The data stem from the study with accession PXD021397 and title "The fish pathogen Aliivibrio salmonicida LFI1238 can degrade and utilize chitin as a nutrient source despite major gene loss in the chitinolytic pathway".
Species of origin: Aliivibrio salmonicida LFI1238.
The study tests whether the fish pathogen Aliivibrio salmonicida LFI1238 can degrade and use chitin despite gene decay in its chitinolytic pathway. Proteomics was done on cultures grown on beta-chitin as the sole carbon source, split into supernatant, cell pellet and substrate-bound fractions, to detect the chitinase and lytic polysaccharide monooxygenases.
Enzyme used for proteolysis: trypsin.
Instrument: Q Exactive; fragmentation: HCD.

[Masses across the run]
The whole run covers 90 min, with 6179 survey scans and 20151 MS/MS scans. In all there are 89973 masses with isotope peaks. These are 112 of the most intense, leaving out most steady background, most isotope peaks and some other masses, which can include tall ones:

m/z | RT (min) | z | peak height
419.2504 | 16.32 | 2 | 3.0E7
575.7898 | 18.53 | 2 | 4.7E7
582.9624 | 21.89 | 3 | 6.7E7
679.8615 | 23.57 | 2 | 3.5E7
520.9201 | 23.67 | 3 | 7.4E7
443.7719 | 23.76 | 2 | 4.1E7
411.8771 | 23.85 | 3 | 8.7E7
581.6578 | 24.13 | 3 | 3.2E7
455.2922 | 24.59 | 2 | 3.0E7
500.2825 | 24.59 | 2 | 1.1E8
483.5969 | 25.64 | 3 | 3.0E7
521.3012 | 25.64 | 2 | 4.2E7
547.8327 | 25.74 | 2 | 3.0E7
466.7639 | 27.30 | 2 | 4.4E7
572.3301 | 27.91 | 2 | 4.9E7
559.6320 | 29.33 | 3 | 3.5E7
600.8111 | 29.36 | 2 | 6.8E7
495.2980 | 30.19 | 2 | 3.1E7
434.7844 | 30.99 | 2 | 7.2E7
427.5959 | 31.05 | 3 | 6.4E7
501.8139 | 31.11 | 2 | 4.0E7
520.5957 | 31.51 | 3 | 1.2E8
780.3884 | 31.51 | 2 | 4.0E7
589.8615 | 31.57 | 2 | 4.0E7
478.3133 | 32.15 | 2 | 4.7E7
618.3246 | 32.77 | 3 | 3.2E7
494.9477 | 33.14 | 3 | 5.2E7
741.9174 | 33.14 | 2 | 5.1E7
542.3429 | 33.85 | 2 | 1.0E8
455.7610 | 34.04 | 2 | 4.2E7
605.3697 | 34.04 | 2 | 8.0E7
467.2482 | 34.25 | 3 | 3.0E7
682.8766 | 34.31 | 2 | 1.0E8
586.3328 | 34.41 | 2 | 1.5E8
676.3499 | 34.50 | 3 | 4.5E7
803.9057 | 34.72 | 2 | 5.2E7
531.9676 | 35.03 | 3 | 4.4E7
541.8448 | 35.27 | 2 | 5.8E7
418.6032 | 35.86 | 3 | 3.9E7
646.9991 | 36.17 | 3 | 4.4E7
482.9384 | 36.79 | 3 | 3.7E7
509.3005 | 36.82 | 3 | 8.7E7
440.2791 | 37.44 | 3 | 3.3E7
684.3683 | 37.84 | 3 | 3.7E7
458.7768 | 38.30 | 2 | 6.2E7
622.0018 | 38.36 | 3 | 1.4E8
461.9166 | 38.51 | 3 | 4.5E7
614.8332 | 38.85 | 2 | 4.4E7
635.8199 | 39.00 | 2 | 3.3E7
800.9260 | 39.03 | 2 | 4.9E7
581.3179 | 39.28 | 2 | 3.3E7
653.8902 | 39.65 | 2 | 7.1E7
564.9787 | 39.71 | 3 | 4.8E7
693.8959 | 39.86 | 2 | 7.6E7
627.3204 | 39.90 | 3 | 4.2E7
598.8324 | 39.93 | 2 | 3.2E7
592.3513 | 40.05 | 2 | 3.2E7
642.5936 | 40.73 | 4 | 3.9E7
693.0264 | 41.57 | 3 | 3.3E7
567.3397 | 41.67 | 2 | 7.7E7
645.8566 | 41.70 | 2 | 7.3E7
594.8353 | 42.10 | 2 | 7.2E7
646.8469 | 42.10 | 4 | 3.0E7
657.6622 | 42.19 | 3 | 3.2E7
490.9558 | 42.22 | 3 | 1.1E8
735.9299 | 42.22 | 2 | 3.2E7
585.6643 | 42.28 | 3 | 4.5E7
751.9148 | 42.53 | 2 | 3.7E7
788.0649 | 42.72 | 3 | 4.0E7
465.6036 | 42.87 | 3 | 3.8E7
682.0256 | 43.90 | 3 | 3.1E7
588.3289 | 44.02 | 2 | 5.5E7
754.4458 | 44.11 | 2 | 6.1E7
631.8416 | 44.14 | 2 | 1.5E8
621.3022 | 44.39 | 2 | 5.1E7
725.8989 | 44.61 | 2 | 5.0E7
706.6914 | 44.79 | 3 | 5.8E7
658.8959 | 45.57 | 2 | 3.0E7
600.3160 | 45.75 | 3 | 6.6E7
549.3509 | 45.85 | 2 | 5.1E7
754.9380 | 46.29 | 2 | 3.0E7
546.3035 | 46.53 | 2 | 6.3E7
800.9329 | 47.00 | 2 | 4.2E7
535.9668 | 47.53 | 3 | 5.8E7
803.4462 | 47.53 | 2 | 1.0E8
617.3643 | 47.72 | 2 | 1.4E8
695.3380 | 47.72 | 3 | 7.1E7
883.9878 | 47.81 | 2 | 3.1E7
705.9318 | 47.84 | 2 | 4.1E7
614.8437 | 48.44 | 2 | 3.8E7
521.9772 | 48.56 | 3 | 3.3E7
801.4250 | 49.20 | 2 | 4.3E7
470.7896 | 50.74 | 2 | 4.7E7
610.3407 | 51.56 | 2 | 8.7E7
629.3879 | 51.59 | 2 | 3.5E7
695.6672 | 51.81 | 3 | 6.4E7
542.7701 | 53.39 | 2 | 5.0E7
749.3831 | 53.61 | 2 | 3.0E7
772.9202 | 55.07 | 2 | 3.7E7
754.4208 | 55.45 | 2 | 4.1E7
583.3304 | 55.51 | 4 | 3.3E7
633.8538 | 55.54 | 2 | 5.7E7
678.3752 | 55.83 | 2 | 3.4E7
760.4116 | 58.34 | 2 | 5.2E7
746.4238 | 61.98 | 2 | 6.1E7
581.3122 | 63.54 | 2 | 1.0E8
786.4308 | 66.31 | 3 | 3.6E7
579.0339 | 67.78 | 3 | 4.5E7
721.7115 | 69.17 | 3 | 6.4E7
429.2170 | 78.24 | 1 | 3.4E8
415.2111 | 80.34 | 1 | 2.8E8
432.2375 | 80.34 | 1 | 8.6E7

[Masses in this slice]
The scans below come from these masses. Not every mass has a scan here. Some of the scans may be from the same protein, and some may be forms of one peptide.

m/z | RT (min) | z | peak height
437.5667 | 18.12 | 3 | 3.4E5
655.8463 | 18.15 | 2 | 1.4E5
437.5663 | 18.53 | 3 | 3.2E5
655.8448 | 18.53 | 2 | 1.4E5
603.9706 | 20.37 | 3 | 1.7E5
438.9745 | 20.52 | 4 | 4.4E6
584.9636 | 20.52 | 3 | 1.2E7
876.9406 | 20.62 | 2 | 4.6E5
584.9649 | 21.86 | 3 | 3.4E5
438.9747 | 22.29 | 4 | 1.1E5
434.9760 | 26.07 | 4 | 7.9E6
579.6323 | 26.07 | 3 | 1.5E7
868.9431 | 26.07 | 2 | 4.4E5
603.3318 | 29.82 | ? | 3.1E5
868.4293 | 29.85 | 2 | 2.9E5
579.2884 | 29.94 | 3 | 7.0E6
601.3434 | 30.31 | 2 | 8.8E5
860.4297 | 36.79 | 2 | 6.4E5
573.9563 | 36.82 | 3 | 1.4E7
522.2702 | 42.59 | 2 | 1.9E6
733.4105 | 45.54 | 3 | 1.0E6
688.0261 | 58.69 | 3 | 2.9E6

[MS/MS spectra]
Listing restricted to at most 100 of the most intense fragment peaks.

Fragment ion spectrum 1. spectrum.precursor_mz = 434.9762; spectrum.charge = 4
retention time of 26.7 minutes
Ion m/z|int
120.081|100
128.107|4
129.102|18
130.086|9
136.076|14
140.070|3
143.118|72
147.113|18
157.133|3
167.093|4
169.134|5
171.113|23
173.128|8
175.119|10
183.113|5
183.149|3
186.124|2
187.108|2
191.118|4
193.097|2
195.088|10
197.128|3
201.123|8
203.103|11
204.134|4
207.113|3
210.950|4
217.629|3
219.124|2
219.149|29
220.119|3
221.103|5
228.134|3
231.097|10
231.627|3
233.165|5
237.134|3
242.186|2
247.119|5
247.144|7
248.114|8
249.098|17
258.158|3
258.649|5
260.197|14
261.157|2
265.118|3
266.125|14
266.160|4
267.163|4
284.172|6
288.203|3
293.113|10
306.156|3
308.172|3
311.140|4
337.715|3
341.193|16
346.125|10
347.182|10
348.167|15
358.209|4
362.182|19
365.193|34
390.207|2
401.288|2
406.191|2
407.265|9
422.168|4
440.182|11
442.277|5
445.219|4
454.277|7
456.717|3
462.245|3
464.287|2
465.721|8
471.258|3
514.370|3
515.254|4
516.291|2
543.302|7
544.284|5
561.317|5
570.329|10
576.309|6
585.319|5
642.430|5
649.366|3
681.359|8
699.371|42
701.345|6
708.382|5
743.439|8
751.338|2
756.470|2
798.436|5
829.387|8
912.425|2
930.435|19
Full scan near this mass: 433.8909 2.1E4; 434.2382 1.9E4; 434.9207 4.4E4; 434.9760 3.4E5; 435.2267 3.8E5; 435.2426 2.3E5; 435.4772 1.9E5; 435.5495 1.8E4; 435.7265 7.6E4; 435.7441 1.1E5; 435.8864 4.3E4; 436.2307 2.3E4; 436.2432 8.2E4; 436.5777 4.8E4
Match: QHVPVFVTEDMIGHK
Estimated probability: 0.99
Protein: Small ribosomal subunit protein uS19 (rpsS, B6EPS9)
Annotated peaks: 147.113 y1, 284.172 y2, 341.193 y3, 454.277 y4, 585.319 y5, 829.387 y7, 930.435 y8, 465.721 y8^2, 515.254 y9^2, 266.125 b2, 365.193 b3, 462.245 b4, 231.627 b4^2, 561.317 b5, 708.382 b6, 129.102 y1-H2O, 130.086 y1-NH3, 266.160 y2-H2O, 406.191 y7-H2O^2, 912.425 y8-H2O, 456.717 y8-H2O^2, 248.114 b2-H2O, 249.098 b2-NH3, 347.182 b3-H2O, 348.167 b3-NH3, 445.219 b4-NH3, 543.302 b5-H2O, 544.284 b5-NH3, 308.172 internal IGH, 346.125 internal TED, 120.081 imm(F)

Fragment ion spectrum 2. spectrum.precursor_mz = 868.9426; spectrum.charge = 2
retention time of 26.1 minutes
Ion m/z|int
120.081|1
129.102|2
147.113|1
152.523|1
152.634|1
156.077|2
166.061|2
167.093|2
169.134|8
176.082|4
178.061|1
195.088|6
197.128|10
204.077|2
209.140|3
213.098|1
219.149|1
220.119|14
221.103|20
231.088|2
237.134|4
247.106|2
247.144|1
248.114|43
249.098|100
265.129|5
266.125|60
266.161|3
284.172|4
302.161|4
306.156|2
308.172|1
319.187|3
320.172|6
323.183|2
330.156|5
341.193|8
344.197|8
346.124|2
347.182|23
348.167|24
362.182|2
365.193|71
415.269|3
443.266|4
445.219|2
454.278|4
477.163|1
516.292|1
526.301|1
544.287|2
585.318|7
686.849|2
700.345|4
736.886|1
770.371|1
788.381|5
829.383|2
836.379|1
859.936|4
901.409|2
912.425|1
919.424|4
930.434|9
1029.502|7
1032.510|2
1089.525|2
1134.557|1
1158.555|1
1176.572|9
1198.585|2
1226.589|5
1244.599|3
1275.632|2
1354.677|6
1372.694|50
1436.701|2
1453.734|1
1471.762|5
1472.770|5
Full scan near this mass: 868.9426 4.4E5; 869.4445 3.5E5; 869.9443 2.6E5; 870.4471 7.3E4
The same neutral mass as scan 1, at another charge. The peaks in common include scan 1's b3, y1, y2, y3, y4, y5, y7 and y8.
Match: QHVPVFVTEDMIGHK
Estimated probability: 0.99
Protein: Small ribosomal subunit protein uS19 (rpsS, B6EPS9)
Annotated peaks: 147.113 y1, 284.172 y2, 341.193 y3, 454.278 y4, 585.318 y5, 700.345 y6, 829.383 y7, 930.434 y8, 1029.502 y9, 1176.572 y10, 1275.632 y11, 1372.694 y12, 686.849 y12^2, 1471.762 y13, 266.125 b2, 365.193 b3, 129.102 y1-H2O, 266.161 y2-H2O, 323.183 y3-H2O, 912.425 y8-H2O, 1158.555 y10-H2O, 1354.677 y12-H2O, 248.114 b2-H2O, 249.098 b2-NH3, 347.182 b3-H2O, 348.167 b3-NH3, 445.219 b4-NH3, 544.287 b5-NH3, 1134.557 b10-H2O, 859.936 parent-H2O^2, 167.093 internal GH-CO, 169.134 internal VP-CO, 195.088 internal GH, 197.128 internal VP, 209.140 internal HV-CO, 219.149 internal VF-CO, 237.134 internal HV, 247.144 internal VF, 308.172 internal IGH, 344.197 internal PVF, 346.124 internal TED, 443.266 internal VPVF, 477.163 internal TEDM, 120.081 imm(F), 1472.770 y13 isotope

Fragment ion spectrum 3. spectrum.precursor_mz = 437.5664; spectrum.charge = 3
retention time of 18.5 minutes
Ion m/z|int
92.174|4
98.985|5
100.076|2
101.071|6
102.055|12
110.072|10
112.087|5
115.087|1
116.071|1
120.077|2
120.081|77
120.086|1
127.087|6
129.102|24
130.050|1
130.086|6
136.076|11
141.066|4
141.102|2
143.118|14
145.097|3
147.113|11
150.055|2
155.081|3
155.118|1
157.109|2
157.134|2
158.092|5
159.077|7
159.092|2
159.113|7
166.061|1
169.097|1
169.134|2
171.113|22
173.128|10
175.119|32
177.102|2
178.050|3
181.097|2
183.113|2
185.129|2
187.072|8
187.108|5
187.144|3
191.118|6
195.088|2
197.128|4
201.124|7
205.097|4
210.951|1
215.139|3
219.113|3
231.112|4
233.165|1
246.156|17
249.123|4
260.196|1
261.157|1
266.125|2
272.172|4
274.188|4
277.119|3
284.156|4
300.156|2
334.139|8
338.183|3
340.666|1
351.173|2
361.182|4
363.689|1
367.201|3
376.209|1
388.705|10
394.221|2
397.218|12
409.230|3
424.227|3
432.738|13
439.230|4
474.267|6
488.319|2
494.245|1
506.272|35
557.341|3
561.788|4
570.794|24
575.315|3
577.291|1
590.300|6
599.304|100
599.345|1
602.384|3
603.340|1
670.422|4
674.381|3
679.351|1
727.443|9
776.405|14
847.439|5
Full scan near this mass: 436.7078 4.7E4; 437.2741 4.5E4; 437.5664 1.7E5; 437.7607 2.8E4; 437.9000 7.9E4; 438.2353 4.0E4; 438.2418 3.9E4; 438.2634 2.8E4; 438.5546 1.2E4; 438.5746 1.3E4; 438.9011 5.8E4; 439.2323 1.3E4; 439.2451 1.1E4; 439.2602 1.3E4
Match: LGEFAPTRTYR
Estimated probability: 0.99
Protein: Small ribosomal subunit protein uS19 (rpsS, B6EPS9)
Annotated peaks: 175.119 y1, 338.183 y2, 439.230 y3, 397.218 y6^2, 432.738 y7^2, 506.272 y8^2, 570.794 y9^2, 599.304 y10^2, 171.113 b2, 300.156 b3, 157.109 y1-H2O, 158.092 y1-NH3, 679.351 y5-NH3, 776.405 y6-NH3, 388.705 y6-NH3^2, 847.439 y7-NH3, 424.227 y7-NH3^2, 561.788 y9-H2O^2, 590.300 y10-H2O^2, 143.118 a2, 141.102 internal AP-CO, 159.077 internal GE-CO, 169.097 internal AP, 187.072 internal GE, 191.118 internal FA-CO, 219.113 internal FA, 249.123 internal EF-CO, 277.119 internal EF, 334.139 internal GEF, 102.055 imm(E), 112.087 imm(R-NH3), 120.081 imm(F), 136.076 imm(Y)

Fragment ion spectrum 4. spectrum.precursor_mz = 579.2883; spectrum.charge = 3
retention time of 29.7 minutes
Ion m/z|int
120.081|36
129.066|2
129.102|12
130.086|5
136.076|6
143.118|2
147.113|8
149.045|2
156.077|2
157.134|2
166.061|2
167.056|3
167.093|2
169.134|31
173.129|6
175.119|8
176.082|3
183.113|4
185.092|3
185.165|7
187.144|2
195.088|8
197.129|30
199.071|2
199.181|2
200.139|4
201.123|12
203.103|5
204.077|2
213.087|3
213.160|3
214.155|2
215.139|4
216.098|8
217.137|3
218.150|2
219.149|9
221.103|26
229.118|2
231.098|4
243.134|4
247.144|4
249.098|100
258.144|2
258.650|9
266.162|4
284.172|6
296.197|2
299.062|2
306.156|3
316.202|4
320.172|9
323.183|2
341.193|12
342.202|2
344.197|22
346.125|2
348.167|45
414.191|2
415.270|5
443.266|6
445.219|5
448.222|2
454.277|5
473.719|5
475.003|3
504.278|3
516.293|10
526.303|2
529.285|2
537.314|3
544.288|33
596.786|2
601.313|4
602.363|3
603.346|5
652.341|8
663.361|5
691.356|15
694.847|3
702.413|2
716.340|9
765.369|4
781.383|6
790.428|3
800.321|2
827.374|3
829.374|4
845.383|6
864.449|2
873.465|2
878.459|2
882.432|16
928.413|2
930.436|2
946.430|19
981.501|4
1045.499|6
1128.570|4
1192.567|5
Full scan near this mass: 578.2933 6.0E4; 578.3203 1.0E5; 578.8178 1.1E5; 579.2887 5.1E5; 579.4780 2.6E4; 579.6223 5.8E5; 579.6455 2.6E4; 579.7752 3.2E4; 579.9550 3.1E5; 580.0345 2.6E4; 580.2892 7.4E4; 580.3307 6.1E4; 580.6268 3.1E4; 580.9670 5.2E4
Against scan 2, the neutral mass is about 1.03 Da lighter. Shared peaks include scan 2's y1, y2, y3 and y4.
Match: (pyro)-QHVPVFVTEDM(ox)IGHK
Estimated probability: 0.99
Protein: Small ribosomal subunit protein uS19 (rpsS, B6EPS9)
Annotated peaks: 147.113 y1, 284.172 y2, 341.193 y3, 454.277 y4, 601.313 y5, 716.340 y6, 845.383 y7, 946.430 y8, 473.719 y8^2, 1045.499 y9, 1192.567 y10, 596.786 y10^2, 694.847 y12^2, 249.098 b2, 348.167 b3, 445.219 b4, 544.288 b5, 691.356 b6, 790.428 b7, 129.102 y1-H2O, 130.086 y1-NH3, 266.162 y2-H2O, 323.183 y3-H2O, 537.314 y5-CH4SO, 652.341 y6-CH4SO, 781.383 y7-CH4SO, 827.374 y7-H2O, 414.191 y7-H2O^2, 882.432 y8-CH4SO, 928.413 y8-H2O, 981.501 y9-CH4SO, 1128.570 y10-CH4SO, 873.465 b8-H2O, 221.103 a2, 320.172 a3, 516.293 a5, 663.361 a6, 167.093 internal GH-CO, 169.134 internal VP-CO, 173.129 internal VT-CO, 183.113 internal VT-H2O, 195.088 internal GH, 197.129 internal VP, 201.123 internal VT, 203.103 internal TE-CO, 213.087 internal TE-H2O, 219.149 internal VF-CO, 231.098 internal TE, 247.144 internal VF, 296.197 internal VPV, 344.197 internal PVF, 346.125 internal TED, 443.266 internal VPVF, 120.081 imm(F)

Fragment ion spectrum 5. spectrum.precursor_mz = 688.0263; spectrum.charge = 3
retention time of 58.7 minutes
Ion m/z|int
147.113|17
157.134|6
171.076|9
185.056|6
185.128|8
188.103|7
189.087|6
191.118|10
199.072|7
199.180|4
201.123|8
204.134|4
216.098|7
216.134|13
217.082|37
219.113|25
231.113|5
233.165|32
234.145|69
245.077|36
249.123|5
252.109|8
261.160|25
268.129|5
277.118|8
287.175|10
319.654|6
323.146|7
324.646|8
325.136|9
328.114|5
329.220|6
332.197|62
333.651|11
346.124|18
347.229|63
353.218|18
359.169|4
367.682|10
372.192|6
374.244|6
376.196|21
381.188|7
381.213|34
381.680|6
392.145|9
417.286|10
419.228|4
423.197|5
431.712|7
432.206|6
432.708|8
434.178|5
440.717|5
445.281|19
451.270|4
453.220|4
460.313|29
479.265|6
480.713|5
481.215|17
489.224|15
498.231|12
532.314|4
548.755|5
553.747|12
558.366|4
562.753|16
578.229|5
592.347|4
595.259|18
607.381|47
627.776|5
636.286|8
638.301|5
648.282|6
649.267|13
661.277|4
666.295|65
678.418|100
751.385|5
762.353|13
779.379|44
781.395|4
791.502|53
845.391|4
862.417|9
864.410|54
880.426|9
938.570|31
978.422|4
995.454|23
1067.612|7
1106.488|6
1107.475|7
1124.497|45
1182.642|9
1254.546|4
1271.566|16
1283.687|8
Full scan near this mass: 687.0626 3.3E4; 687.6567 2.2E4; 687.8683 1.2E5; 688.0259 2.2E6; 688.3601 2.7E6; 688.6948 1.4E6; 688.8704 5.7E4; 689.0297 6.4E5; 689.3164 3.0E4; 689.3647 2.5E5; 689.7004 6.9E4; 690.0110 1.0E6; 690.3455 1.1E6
Match: NTQHNALTDEFLAFILSK
Estimated probability: 0.99
Protein: Thiamine-binding periplasmic protein (tbpA, B6EPV6)
Annotated peaks: 147.113 y1, 234.145 y2, 347.229 y3, 460.313 y4, 607.381 y5, 678.418 y6, 791.502 y7, 938.570 y8, 1067.612 y9, 1182.642 y10, 1283.687 y11, 216.098 b2, 481.215 b4, 595.259 b5, 666.295 b6, 333.651 b6^2, 779.379 b7, 880.426 b8, 440.717 b8^2, 995.454 b9, 498.231 b9^2, 1124.497 b10, 562.753 b10^2, 1271.566 b11, 636.286 b11^2, 216.134 y2-H2O, 329.220 y3-H2O, 199.072 b2-NH3, 578.229 b5-NH3, 648.282 b6-H2O, 649.267 b6-NH3, 324.646 b6-H2O^2, 325.136 b6-NH3^2, 762.353 b7-NH3, 381.188 b7-H2O^2, 381.680 b7-NH3^2, 862.417 b8-H2O, 431.712 b8-H2O^2, 432.206 b8-NH3^2, 978.422 b9-NH3, 489.224 b9-H2O^2, 1106.488 b10-H2O, 1107.475 b10-NH3, 553.747 b10-H2O^2, 1254.546 b11-NH3, 627.776 b11-NH3^2, 188.103 a2, 453.220 a4, 638.301 a6, 751.385 a7, 157.134 internal AL-CO, 185.128 internal AL, 189.087 internal TD-CO, 191.118 internal AF-CO, 201.123 internal LS, 217.082 internal TD, 219.113 internal AF, 233.165 internal FL-CO, 245.077 internal DE, 249.123 internal EF-CO, 252.109 internal HN, 261.160 internal FL, 277.118 internal EF, 323.146 internal HNA, 328.114 internal TDE-H2O, 332.197 internal FLA, 346.124 internal TDE, 374.244 internal FIL, 392.145 internal DEF, 445.281 internal LAFI, 479.265 internal FLAF

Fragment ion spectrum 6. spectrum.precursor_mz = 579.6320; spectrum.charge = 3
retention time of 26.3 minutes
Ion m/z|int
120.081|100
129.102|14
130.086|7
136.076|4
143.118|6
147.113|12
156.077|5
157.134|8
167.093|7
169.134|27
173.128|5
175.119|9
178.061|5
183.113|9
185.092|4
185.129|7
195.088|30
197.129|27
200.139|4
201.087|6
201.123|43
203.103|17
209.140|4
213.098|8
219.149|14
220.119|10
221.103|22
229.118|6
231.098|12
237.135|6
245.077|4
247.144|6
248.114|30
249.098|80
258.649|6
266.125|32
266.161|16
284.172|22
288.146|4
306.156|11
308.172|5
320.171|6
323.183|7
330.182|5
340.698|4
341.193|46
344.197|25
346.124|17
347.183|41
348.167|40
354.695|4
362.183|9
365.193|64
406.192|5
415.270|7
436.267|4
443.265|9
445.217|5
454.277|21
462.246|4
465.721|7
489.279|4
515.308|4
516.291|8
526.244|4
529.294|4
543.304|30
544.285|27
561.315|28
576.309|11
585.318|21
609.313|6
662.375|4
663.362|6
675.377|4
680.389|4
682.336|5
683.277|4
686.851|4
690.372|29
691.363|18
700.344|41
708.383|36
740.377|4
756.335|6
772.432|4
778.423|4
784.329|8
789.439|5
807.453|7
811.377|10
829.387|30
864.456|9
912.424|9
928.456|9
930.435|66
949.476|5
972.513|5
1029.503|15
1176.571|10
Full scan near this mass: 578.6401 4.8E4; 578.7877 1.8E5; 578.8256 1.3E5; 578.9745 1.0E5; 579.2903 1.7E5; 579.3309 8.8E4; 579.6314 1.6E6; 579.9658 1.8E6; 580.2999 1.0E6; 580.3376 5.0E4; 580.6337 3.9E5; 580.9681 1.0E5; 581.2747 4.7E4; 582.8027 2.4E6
Same neutral mass as scan 1, at another charge and at about the same time. Recurring here: that scan's y1, y2, y3, y4, y5, y7, y8 and y8^2.
Match: QHVPVFVTEDMIGHK
Estimated probability: 0.99
Protein: Small ribosomal subunit protein uS19 (rpsS, B6EPS9)
Annotated peaks: 147.113 y1, 284.172 y2, 341.193 y3, 454.277 y4, 585.318 y5, 700.344 y6, 829.387 y7, 930.435 y8, 465.721 y8^2, 1029.503 y9, 1176.571 y10, 686.851 y12^2, 266.125 b2, 365.193 b3, 462.246 b4, 561.315 b5, 708.383 b6, 354.695 b6^2, 807.453 b7, 129.102 y1-H2O, 130.086 y1-NH3, 266.161 y2-H2O, 323.183 y3-H2O, 436.267 y4-H2O, 682.336 y6-H2O, 811.377 y7-H2O, 406.192 y7-H2O^2, 912.424 y8-H2O, 248.114 b2-H2O, 249.098 b2-NH3, 347.183 b3-H2O, 348.167 b3-NH3, 445.217 b4-NH3, 543.304 b5-H2O, 544.285 b5-NH3, 690.372 b6-H2O, 789.439 b7-H2O, 680.389 a6, 167.093 internal GH-CO, 169.134 internal VP-CO, 173.128 internal VT-CO, 183.113 internal VT-H2O, 195.088 internal GH, 197.129 internal VP, 201.123 internal VT, 203.103 internal TE-CO, 209.140 internal HV-CO, 219.149 internal VF-CO, 231.098 internal TE, 237.135 internal HV, 245.077 internal ED, 247.144 internal VF, 308.172 internal IGH, 344.197 internal PVF, 346.124 internal TED, 443.265 internal VPVF, 120.081 imm(F)
Likely co-fragmented peptide: AVILDHDANIVSVSQR/3 at m/z 579.65, with 175.119 y1, 489.279 y4, 576.309 y5, 675.377 y6, 949.476 b9

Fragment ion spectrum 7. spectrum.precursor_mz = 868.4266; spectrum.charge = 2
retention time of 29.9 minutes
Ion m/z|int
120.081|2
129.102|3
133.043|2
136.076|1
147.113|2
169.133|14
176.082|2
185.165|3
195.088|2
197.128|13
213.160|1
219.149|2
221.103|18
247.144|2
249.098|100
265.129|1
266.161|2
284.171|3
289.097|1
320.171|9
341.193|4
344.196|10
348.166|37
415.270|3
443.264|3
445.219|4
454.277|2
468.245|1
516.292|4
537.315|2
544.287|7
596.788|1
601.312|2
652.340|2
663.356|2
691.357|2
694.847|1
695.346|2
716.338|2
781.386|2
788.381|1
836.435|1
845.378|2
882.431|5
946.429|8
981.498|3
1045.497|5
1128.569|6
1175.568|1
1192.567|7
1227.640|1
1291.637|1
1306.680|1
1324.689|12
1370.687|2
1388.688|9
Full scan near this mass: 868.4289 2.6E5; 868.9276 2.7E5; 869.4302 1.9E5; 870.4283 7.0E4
The same neutral mass as scan 4, at another charge and at about the same time. Shared peaks include scan 4's y5, y6, y7, y8, y9, y10, y10^2 and y12^2.
Match: (pyro)-QHVPVFVTEDM(ox)IGHK
Estimated probability: 0.99
Protein: Small ribosomal subunit protein uS19 (rpsS, B6EPS9)
Annotated peaks: 147.113 y1, 284.171 y2, 341.193 y3, 454.277 y4, 601.312 y5, 716.338 y6, 845.378 y7, 946.429 y8, 1045.497 y9, 1192.567 y10, 596.788 y10^2, 1291.637 y11, 1388.688 y12, 694.847 y12^2, 249.098 b2, 348.166 b3, 445.219 b4, 544.287 b5, 691.357 b6, 129.102 y1-H2O, 266.161 y2-H2O, 537.315 y5-CH4SO, 652.340 y6-CH4SO, 781.386 y7-CH4SO, 882.431 y8-CH4SO, 981.498 y9-CH4SO, 1128.569 y10-CH4SO, 1227.640 y11-CH4SO, 1324.689 y12-CH4SO, 1370.687 y12-H2O, 221.103 a2, 320.171 a3, 516.292 a5, 663.356 a6, 169.133 internal VP-CO, 195.088 internal GH, 197.128 internal VP, 219.149 internal VF-CO, 247.144 internal VF, 344.196 internal PVF, 443.264 internal VPVF, 120.081 imm(F)

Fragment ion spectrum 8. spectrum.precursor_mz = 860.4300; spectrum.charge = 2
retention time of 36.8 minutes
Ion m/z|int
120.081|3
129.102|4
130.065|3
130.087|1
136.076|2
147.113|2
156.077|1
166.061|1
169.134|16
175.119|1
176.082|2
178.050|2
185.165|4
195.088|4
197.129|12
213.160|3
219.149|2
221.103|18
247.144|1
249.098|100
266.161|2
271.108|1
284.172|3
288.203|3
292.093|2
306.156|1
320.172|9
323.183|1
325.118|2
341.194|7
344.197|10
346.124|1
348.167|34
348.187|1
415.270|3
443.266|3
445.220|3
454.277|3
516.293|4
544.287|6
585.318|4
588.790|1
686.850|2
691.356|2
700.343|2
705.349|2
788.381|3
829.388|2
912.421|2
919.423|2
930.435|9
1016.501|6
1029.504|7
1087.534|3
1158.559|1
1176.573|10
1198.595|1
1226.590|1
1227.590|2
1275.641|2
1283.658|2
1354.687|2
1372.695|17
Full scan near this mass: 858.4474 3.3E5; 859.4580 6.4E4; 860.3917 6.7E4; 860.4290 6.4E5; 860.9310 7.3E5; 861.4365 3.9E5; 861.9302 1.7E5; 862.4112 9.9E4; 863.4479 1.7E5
Compared with scan 7, this peptide measures about 15.99 Da lighter. Recurring here: that scan's b3, b4, b5, b6, y1, y2, y3 and y4. Shifted by that mass: scan 7's y5 to 585.318, y6 to 700.343, y7 to 829.388, y8 to 930.435, y9 to 1029.504.
Match: (pyro)-QHVPVFVTEDMIGHK
Estimated probability: 0.99
Protein: Small ribosomal subunit protein uS19 (rpsS, B6EPS9)
Annotated peaks: 147.113 y1, 284.172 y2, 341.194 y3, 454.277 y4, 585.318 y5, 700.343 y6, 829.388 y7, 930.435 y8, 1029.504 y9, 1176.573 y10, 588.790 y10^2, 1275.641 y11, 1372.695 y12, 686.850 y12^2, 249.098 b2, 348.167 b3, 445.220 b4, 544.287 b5, 691.356 b6, 129.102 y1-H2O, 130.087 y1-NH3, 266.161 y2-H2O, 323.183 y3-H2O, 912.421 y8-H2O, 1158.559 y10-H2O, 1354.687 y12-H2O, 221.103 a2, 320.172 a3, 516.293 a5, 169.134 internal VP-CO, 195.088 internal GH, 197.129 internal VP, 219.149 internal VF-CO, 247.144 internal VF, 344.197 internal PVF, 346.124 internal TED, 443.266 internal VPVF, 120.081 imm(F)

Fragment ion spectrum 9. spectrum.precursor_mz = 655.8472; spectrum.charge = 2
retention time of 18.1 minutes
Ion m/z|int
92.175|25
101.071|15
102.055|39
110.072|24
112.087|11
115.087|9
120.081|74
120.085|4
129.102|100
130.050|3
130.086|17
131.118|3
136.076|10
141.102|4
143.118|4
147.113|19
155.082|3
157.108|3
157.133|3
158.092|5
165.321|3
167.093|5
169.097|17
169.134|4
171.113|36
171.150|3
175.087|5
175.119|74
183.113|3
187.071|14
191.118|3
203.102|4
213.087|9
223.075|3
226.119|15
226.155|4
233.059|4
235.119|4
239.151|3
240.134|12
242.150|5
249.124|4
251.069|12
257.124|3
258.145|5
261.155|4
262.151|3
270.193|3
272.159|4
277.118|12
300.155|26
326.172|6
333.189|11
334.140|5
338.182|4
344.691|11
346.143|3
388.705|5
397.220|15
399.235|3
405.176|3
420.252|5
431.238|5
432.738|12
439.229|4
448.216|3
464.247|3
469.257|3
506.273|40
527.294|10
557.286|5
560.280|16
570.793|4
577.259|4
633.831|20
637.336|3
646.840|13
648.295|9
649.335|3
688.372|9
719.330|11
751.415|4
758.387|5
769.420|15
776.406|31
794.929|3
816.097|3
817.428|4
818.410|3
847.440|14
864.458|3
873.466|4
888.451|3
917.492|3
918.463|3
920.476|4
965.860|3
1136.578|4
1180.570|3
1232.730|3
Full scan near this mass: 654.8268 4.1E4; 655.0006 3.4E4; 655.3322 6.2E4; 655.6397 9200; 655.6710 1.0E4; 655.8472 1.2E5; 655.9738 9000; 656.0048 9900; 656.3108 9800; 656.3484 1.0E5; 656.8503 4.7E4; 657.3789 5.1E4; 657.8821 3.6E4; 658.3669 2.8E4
Same neutral mass as scan 3, at another charge and at about the same time. Shared peaks include scan 3's b3, y1, y2, y3, y6^2, y7^2, y8^2 and y9^2.
Match: LGEFAPTRTYR
Estimated probability: 0.99
Protein: Small ribosomal subunit protein uS19 (rpsS, B6EPS9)
Annotated peaks: 175.119 y1, 338.182 y2, 439.229 y3, 397.220 y6^2, 432.738 y7^2, 506.273 y8^2, 570.793 y9^2, 171.113 b2, 300.155 b3, 1136.578 b10, 157.108 y1-H2O, 158.092 y1-NH3, 776.406 y6-NH3, 388.705 y6-NH3^2, 847.440 y7-NH3, 1180.570 y10-NH3, 560.280 b10-NH3^2, 143.118 a2, 272.159 a3, 646.840 parent-H2O^2, 334.140 internal GEF, 405.176 internal GEFA, 102.055 imm(E), 112.087 imm(R-NH3), 120.081 imm(F), 136.076 imm(Y)

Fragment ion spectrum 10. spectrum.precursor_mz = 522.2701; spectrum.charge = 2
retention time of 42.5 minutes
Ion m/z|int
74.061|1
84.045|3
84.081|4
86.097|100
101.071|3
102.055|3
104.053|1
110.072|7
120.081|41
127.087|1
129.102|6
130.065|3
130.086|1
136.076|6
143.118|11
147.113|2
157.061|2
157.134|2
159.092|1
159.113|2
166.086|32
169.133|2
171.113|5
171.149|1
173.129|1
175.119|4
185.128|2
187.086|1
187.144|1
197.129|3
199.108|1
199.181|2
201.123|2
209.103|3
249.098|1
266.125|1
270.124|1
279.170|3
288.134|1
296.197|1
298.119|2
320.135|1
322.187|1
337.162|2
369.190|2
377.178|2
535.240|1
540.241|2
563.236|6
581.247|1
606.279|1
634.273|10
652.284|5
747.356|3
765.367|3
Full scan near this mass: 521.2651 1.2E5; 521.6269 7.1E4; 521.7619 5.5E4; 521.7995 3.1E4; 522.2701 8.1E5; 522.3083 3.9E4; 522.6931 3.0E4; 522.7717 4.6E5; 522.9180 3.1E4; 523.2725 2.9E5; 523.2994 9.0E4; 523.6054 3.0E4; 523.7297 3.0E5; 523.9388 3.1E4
Match: EWQHALIF
Estimated probability: 0.98
Protein: Thiamine-binding periplasmic protein (tbpA, B6EPV6)
Annotated peaks: 166.086 y1, 279.170 y2, 581.247 b4, 652.284 b5, 765.367 b6, 298.119 b2-H2O, 563.236 b4-H2O, 634.273 b5-H2O, 747.356 b6-H2O, 102.055 a1, 288.134 a2, 157.134 internal AL-CO, 185.128 internal AL, 209.103 internal HA, 266.125 internal QH, 322.187 internal HAL, 337.162 internal QHA, 84.045 imm(E-H2O), 86.097 imm(L/I), 101.071 imm(Q), 110.072 imm(H), 120.081 imm(F), 159.092 imm(W)

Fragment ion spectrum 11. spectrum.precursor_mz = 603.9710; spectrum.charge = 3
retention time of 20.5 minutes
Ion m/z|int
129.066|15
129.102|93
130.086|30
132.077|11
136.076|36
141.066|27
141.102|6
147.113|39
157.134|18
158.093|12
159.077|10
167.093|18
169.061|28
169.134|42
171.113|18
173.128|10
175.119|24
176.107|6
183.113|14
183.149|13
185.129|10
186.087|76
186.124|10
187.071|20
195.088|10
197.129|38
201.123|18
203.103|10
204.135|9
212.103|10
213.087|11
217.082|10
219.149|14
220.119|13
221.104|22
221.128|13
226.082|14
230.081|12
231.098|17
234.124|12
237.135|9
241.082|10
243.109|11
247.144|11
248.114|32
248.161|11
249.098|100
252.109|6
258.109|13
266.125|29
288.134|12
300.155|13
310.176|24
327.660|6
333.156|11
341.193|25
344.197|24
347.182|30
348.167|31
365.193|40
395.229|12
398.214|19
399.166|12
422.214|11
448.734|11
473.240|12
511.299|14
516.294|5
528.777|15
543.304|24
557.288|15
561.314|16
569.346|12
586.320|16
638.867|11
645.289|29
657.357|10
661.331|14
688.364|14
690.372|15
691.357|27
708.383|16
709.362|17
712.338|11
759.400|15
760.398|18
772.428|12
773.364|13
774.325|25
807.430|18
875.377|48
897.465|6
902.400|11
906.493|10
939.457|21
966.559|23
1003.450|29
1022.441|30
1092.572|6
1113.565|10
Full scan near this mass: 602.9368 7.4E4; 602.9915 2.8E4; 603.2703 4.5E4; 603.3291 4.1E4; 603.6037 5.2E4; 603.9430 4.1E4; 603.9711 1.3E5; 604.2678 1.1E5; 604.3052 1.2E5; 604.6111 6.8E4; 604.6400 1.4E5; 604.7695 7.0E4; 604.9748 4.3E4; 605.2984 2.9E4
Against scan 1, the neutral mass is about 73.02 Da heavier. Shared peaks include scan 1's b2, b3, b5, b6 and y1. Shifted by that mass: that scan's y7 to 902.400, y8 to 1003.450.
Match: QHVPVFVTEDM(ox)IGH(cam)K
Estimated probability: 0.75
Protein: Small ribosomal subunit protein uS19 (rpsS, B6EPS9), if the peptide is right
Annotated peaks: 147.113 y1, 341.193 y2, 398.214 y3, 511.299 y4, 773.364 y6, 902.400 y7, 1003.450 y8, 266.125 b2, 365.193 b3, 561.314 b5, 708.383 b6, 129.102 y1-H2O, 130.086 y1-NH3, 709.362 y6-CH4SO, 939.457 y8-CH4SO, 248.114 b2-H2O, 249.098 b2-NH3, 347.182 b3-H2O, 348.167 b3-NH3, 543.304 b5-H2O, 690.372 b6-H2O, 691.357 b6-NH3, 344.197 internal PVF

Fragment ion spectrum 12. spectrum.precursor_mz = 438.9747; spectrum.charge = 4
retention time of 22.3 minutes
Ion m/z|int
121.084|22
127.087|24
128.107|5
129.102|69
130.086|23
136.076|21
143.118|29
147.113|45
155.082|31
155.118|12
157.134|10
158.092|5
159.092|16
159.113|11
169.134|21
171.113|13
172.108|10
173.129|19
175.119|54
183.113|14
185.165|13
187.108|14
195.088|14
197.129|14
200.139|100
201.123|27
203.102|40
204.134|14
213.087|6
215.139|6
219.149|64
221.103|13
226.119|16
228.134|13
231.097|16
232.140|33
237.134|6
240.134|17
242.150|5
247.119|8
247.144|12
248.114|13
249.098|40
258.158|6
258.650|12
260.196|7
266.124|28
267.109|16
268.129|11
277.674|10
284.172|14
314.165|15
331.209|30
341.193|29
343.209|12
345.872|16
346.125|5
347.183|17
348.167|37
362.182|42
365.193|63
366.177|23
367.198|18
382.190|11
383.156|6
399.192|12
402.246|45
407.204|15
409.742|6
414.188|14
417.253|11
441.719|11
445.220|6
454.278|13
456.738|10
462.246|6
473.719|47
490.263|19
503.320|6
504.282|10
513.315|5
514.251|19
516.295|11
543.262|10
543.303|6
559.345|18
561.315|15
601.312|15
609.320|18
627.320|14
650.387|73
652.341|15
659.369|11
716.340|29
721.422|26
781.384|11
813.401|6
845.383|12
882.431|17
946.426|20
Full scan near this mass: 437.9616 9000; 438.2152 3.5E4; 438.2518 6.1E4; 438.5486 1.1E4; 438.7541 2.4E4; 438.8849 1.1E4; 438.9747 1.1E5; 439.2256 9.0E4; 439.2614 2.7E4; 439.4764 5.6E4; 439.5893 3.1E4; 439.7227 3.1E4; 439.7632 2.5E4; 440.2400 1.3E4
Relative to scan 1, the neutral mass is about 15.99 Da heavier. Shared peaks include that scan's b2, b3, b4, b5, y1, y2, y3 and y4. Shifted by that mass, divided by the ion's charge: scan 1's y5 to 601.312, y7 to 845.383, y8 to 946.426, y8^2 to 473.719.
Match: QHVPVFVTEDM(ox)IGHK
Estimated probability: 0.99
Protein: Small ribosomal subunit protein uS19 (rpsS, B6EPS9)
Annotated peaks: 147.113 y1, 284.172 y2, 341.193 y3, 454.278 y4, 601.312 y5, 716.340 y6, 845.383 y7, 946.426 y8, 473.719 y8^2, 266.124 b2, 365.193 b3, 462.246 b4, 561.315 b5, 129.102 y1-H2O, 130.086 y1-NH3, 652.341 y6-CH4SO, 781.384 y7-CH4SO, 414.188 y7-H2O^2, 882.431 y8-CH4SO, 441.719 y8-CH4SO^2, 514.251 y9-H2O^2, 248.114 b2-H2O, 249.098 b2-NH3, 347.183 b3-H2O, 348.167 b3-NH3, 445.220 b4-NH3, 543.303 b5-H2O, 346.125 internal TED

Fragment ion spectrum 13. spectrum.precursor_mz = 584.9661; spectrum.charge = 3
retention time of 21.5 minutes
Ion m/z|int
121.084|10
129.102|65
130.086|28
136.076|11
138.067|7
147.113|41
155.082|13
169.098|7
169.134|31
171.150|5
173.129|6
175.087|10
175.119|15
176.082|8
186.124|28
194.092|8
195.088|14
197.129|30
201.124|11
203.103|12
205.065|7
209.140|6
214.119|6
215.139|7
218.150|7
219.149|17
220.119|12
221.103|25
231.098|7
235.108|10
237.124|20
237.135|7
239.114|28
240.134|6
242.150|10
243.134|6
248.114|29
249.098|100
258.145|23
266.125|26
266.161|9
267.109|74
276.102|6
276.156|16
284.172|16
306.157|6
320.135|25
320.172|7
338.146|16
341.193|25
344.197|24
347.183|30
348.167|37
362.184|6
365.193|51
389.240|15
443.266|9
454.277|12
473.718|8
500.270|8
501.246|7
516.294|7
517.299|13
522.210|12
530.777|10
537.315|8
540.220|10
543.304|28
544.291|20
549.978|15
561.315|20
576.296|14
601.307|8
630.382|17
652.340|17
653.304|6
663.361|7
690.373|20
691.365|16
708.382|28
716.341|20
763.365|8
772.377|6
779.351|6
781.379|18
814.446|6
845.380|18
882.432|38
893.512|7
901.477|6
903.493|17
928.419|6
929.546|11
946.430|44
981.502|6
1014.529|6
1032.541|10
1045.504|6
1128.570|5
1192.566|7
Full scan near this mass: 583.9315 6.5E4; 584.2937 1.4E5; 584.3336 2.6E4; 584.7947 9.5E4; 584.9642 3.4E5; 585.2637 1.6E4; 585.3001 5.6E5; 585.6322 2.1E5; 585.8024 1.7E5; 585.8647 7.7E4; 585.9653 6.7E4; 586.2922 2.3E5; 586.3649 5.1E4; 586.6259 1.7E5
Same neutral mass as scan 12, in a different charge state. The peaks in common include that scan's y2, y3, y4, y5, y6, y7, y8 and y8^2.
Match: QHVPVFVTEDM(ox)IGHK
Estimated probability: 0.99
Protein: Small ribosomal subunit protein uS19 (rpsS, B6EPS9)
Annotated peaks: 147.113 y1, 284.172 y2, 341.193 y3, 454.277 y4, 601.307 y5, 716.341 y6, 845.380 y7, 946.430 y8, 473.718 y8^2, 1045.504 y9, 1192.566 y10, 266.125 b2, 365.193 b3, 561.315 b5, 708.382 b6, 129.102 y1-H2O, 130.086 y1-NH3, 266.161 y2-H2O, 537.315 y5-CH4SO, 652.340 y6-CH4SO, 781.379 y7-CH4SO, 882.432 y8-CH4SO, 928.419 y8-H2O, 981.502 y9-CH4SO, 1128.570 y10-CH4SO, 248.114 b2-H2O, 249.098 b2-NH3, 347.183 b3-H2O, 348.167 b3-NH3, 543.304 b5-H2O, 544.291 b5-NH3, 690.373 b6-H2O, 344.197 internal PVF, 443.266 internal VPVF

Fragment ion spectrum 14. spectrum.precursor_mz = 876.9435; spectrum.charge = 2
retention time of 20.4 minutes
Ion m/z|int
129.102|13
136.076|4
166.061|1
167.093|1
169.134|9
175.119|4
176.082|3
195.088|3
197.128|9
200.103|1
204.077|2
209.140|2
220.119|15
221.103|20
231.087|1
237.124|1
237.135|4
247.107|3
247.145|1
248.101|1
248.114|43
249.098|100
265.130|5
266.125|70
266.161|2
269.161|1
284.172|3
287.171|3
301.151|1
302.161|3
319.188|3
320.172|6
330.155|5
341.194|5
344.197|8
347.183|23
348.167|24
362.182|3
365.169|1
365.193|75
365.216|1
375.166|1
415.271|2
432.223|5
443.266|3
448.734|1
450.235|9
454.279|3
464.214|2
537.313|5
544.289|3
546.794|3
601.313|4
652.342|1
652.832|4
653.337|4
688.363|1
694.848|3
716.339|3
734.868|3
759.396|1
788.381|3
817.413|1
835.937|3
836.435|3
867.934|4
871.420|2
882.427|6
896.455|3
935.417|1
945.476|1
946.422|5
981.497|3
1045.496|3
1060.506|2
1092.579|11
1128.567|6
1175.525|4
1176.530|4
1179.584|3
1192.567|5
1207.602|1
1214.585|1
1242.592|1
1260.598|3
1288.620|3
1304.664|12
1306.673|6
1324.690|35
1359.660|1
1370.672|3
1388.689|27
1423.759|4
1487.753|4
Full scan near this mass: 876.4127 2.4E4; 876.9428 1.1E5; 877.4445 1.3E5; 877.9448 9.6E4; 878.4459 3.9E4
Same neutral mass as scan 12, in a different charge state, but 2 min earlier. Shared peaks include that scan's b2, b3, y2, y3, y4, y5, y6 and y8.
Match: QHVPVFVTEDM(ox)IGHK
Estimated probability: 0.99
Protein: Small ribosomal subunit protein uS19 (rpsS, B6EPS9)
Annotated peaks: 284.172 y2, 341.194 y3, 454.279 y4, 601.313 y5, 716.339 y6, 946.422 y8, 1045.496 y9, 1192.567 y10, 1388.689 y12, 694.848 y12^2, 1487.753 y13, 266.125 b2, 365.193 b3, 129.102 y1-H2O, 266.161 y2-H2O, 537.313 y5-CH4SO, 652.342 y6-CH4SO, 882.427 y8-CH4SO, 981.497 y9-CH4SO, 1128.567 y10-CH4SO, 1324.690 y12-CH4SO, 1370.672 y12-H2O, 1423.759 y13-CH4SO, 248.114 b2-H2O, 249.098 b2-NH3, 347.183 b3-H2O, 348.167 b3-NH3, 544.289 b5-NH3, 867.934 parent-H2O^2, 167.093 internal GH-CO, 169.134 internal VP-CO, 195.088 internal GH, 197.128 internal VP, 209.140 internal HV-CO, 237.135 internal HV, 247.145 internal VF, 344.197 internal PVF, 443.266 internal VPVF

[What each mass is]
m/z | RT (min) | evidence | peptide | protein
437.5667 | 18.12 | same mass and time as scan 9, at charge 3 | LGEFAPTRTYR | rpsS
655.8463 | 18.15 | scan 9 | LGEFAPTRTYR | rpsS
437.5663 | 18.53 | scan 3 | LGEFAPTRTYR | rpsS
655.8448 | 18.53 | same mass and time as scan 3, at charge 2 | LGEFAPTRTYR | rpsS
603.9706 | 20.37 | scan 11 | QHVPVFVTEDM(ox)IGH(cam)K (uncertain) | rpsS, if the peptide is right
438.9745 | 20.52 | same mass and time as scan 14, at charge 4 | QHVPVFVTEDM(ox)IGHK | rpsS
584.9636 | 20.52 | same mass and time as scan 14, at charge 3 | QHVPVFVTEDM(ox)IGHK | rpsS
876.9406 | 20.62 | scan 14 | QHVPVFVTEDM(ox)IGHK | rpsS
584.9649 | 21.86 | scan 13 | QHVPVFVTEDM(ox)IGHK | rpsS
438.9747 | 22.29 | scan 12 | QHVPVFVTEDM(ox)IGHK | rpsS
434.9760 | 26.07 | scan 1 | QHVPVFVTEDMIGHK | rpsS
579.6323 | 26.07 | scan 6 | QHVPVFVTEDMIGHK | rpsS
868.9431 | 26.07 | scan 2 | QHVPVFVTEDMIGHK | rpsS
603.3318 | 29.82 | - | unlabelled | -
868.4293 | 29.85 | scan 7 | (pyro)-QHVPVFVTEDM(ox)IGHK | rpsS
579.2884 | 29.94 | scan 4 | (pyro)-QHVPVFVTEDM(ox)IGHK | rpsS
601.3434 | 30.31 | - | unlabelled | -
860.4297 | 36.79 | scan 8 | (pyro)-QHVPVFVTEDMIGHK | rpsS
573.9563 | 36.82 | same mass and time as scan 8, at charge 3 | (pyro)-QHVPVFVTEDMIGHK | rpsS
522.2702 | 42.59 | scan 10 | EWQHALIF | tbpA
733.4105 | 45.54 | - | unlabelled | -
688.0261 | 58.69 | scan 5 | NTQHNALTDEFLAFILSK | tbpA

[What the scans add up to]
- Scans 1, 2, 3, 4, 6, 7, 8, 9, 12, 13 and 14: 2 peptides of Small ribosomal subunit protein uS19 (rpsS, B6EPS9). These scans cover residues 56-81 of its 92 residues. Scan 11 may belong here too.
- Scans 5 and 10: 2 peptides of Thiamine-binding periplasmic protein (tbpA, B6EPV6). These scans cover residues 263-280 and 331-338 of its 338 residues.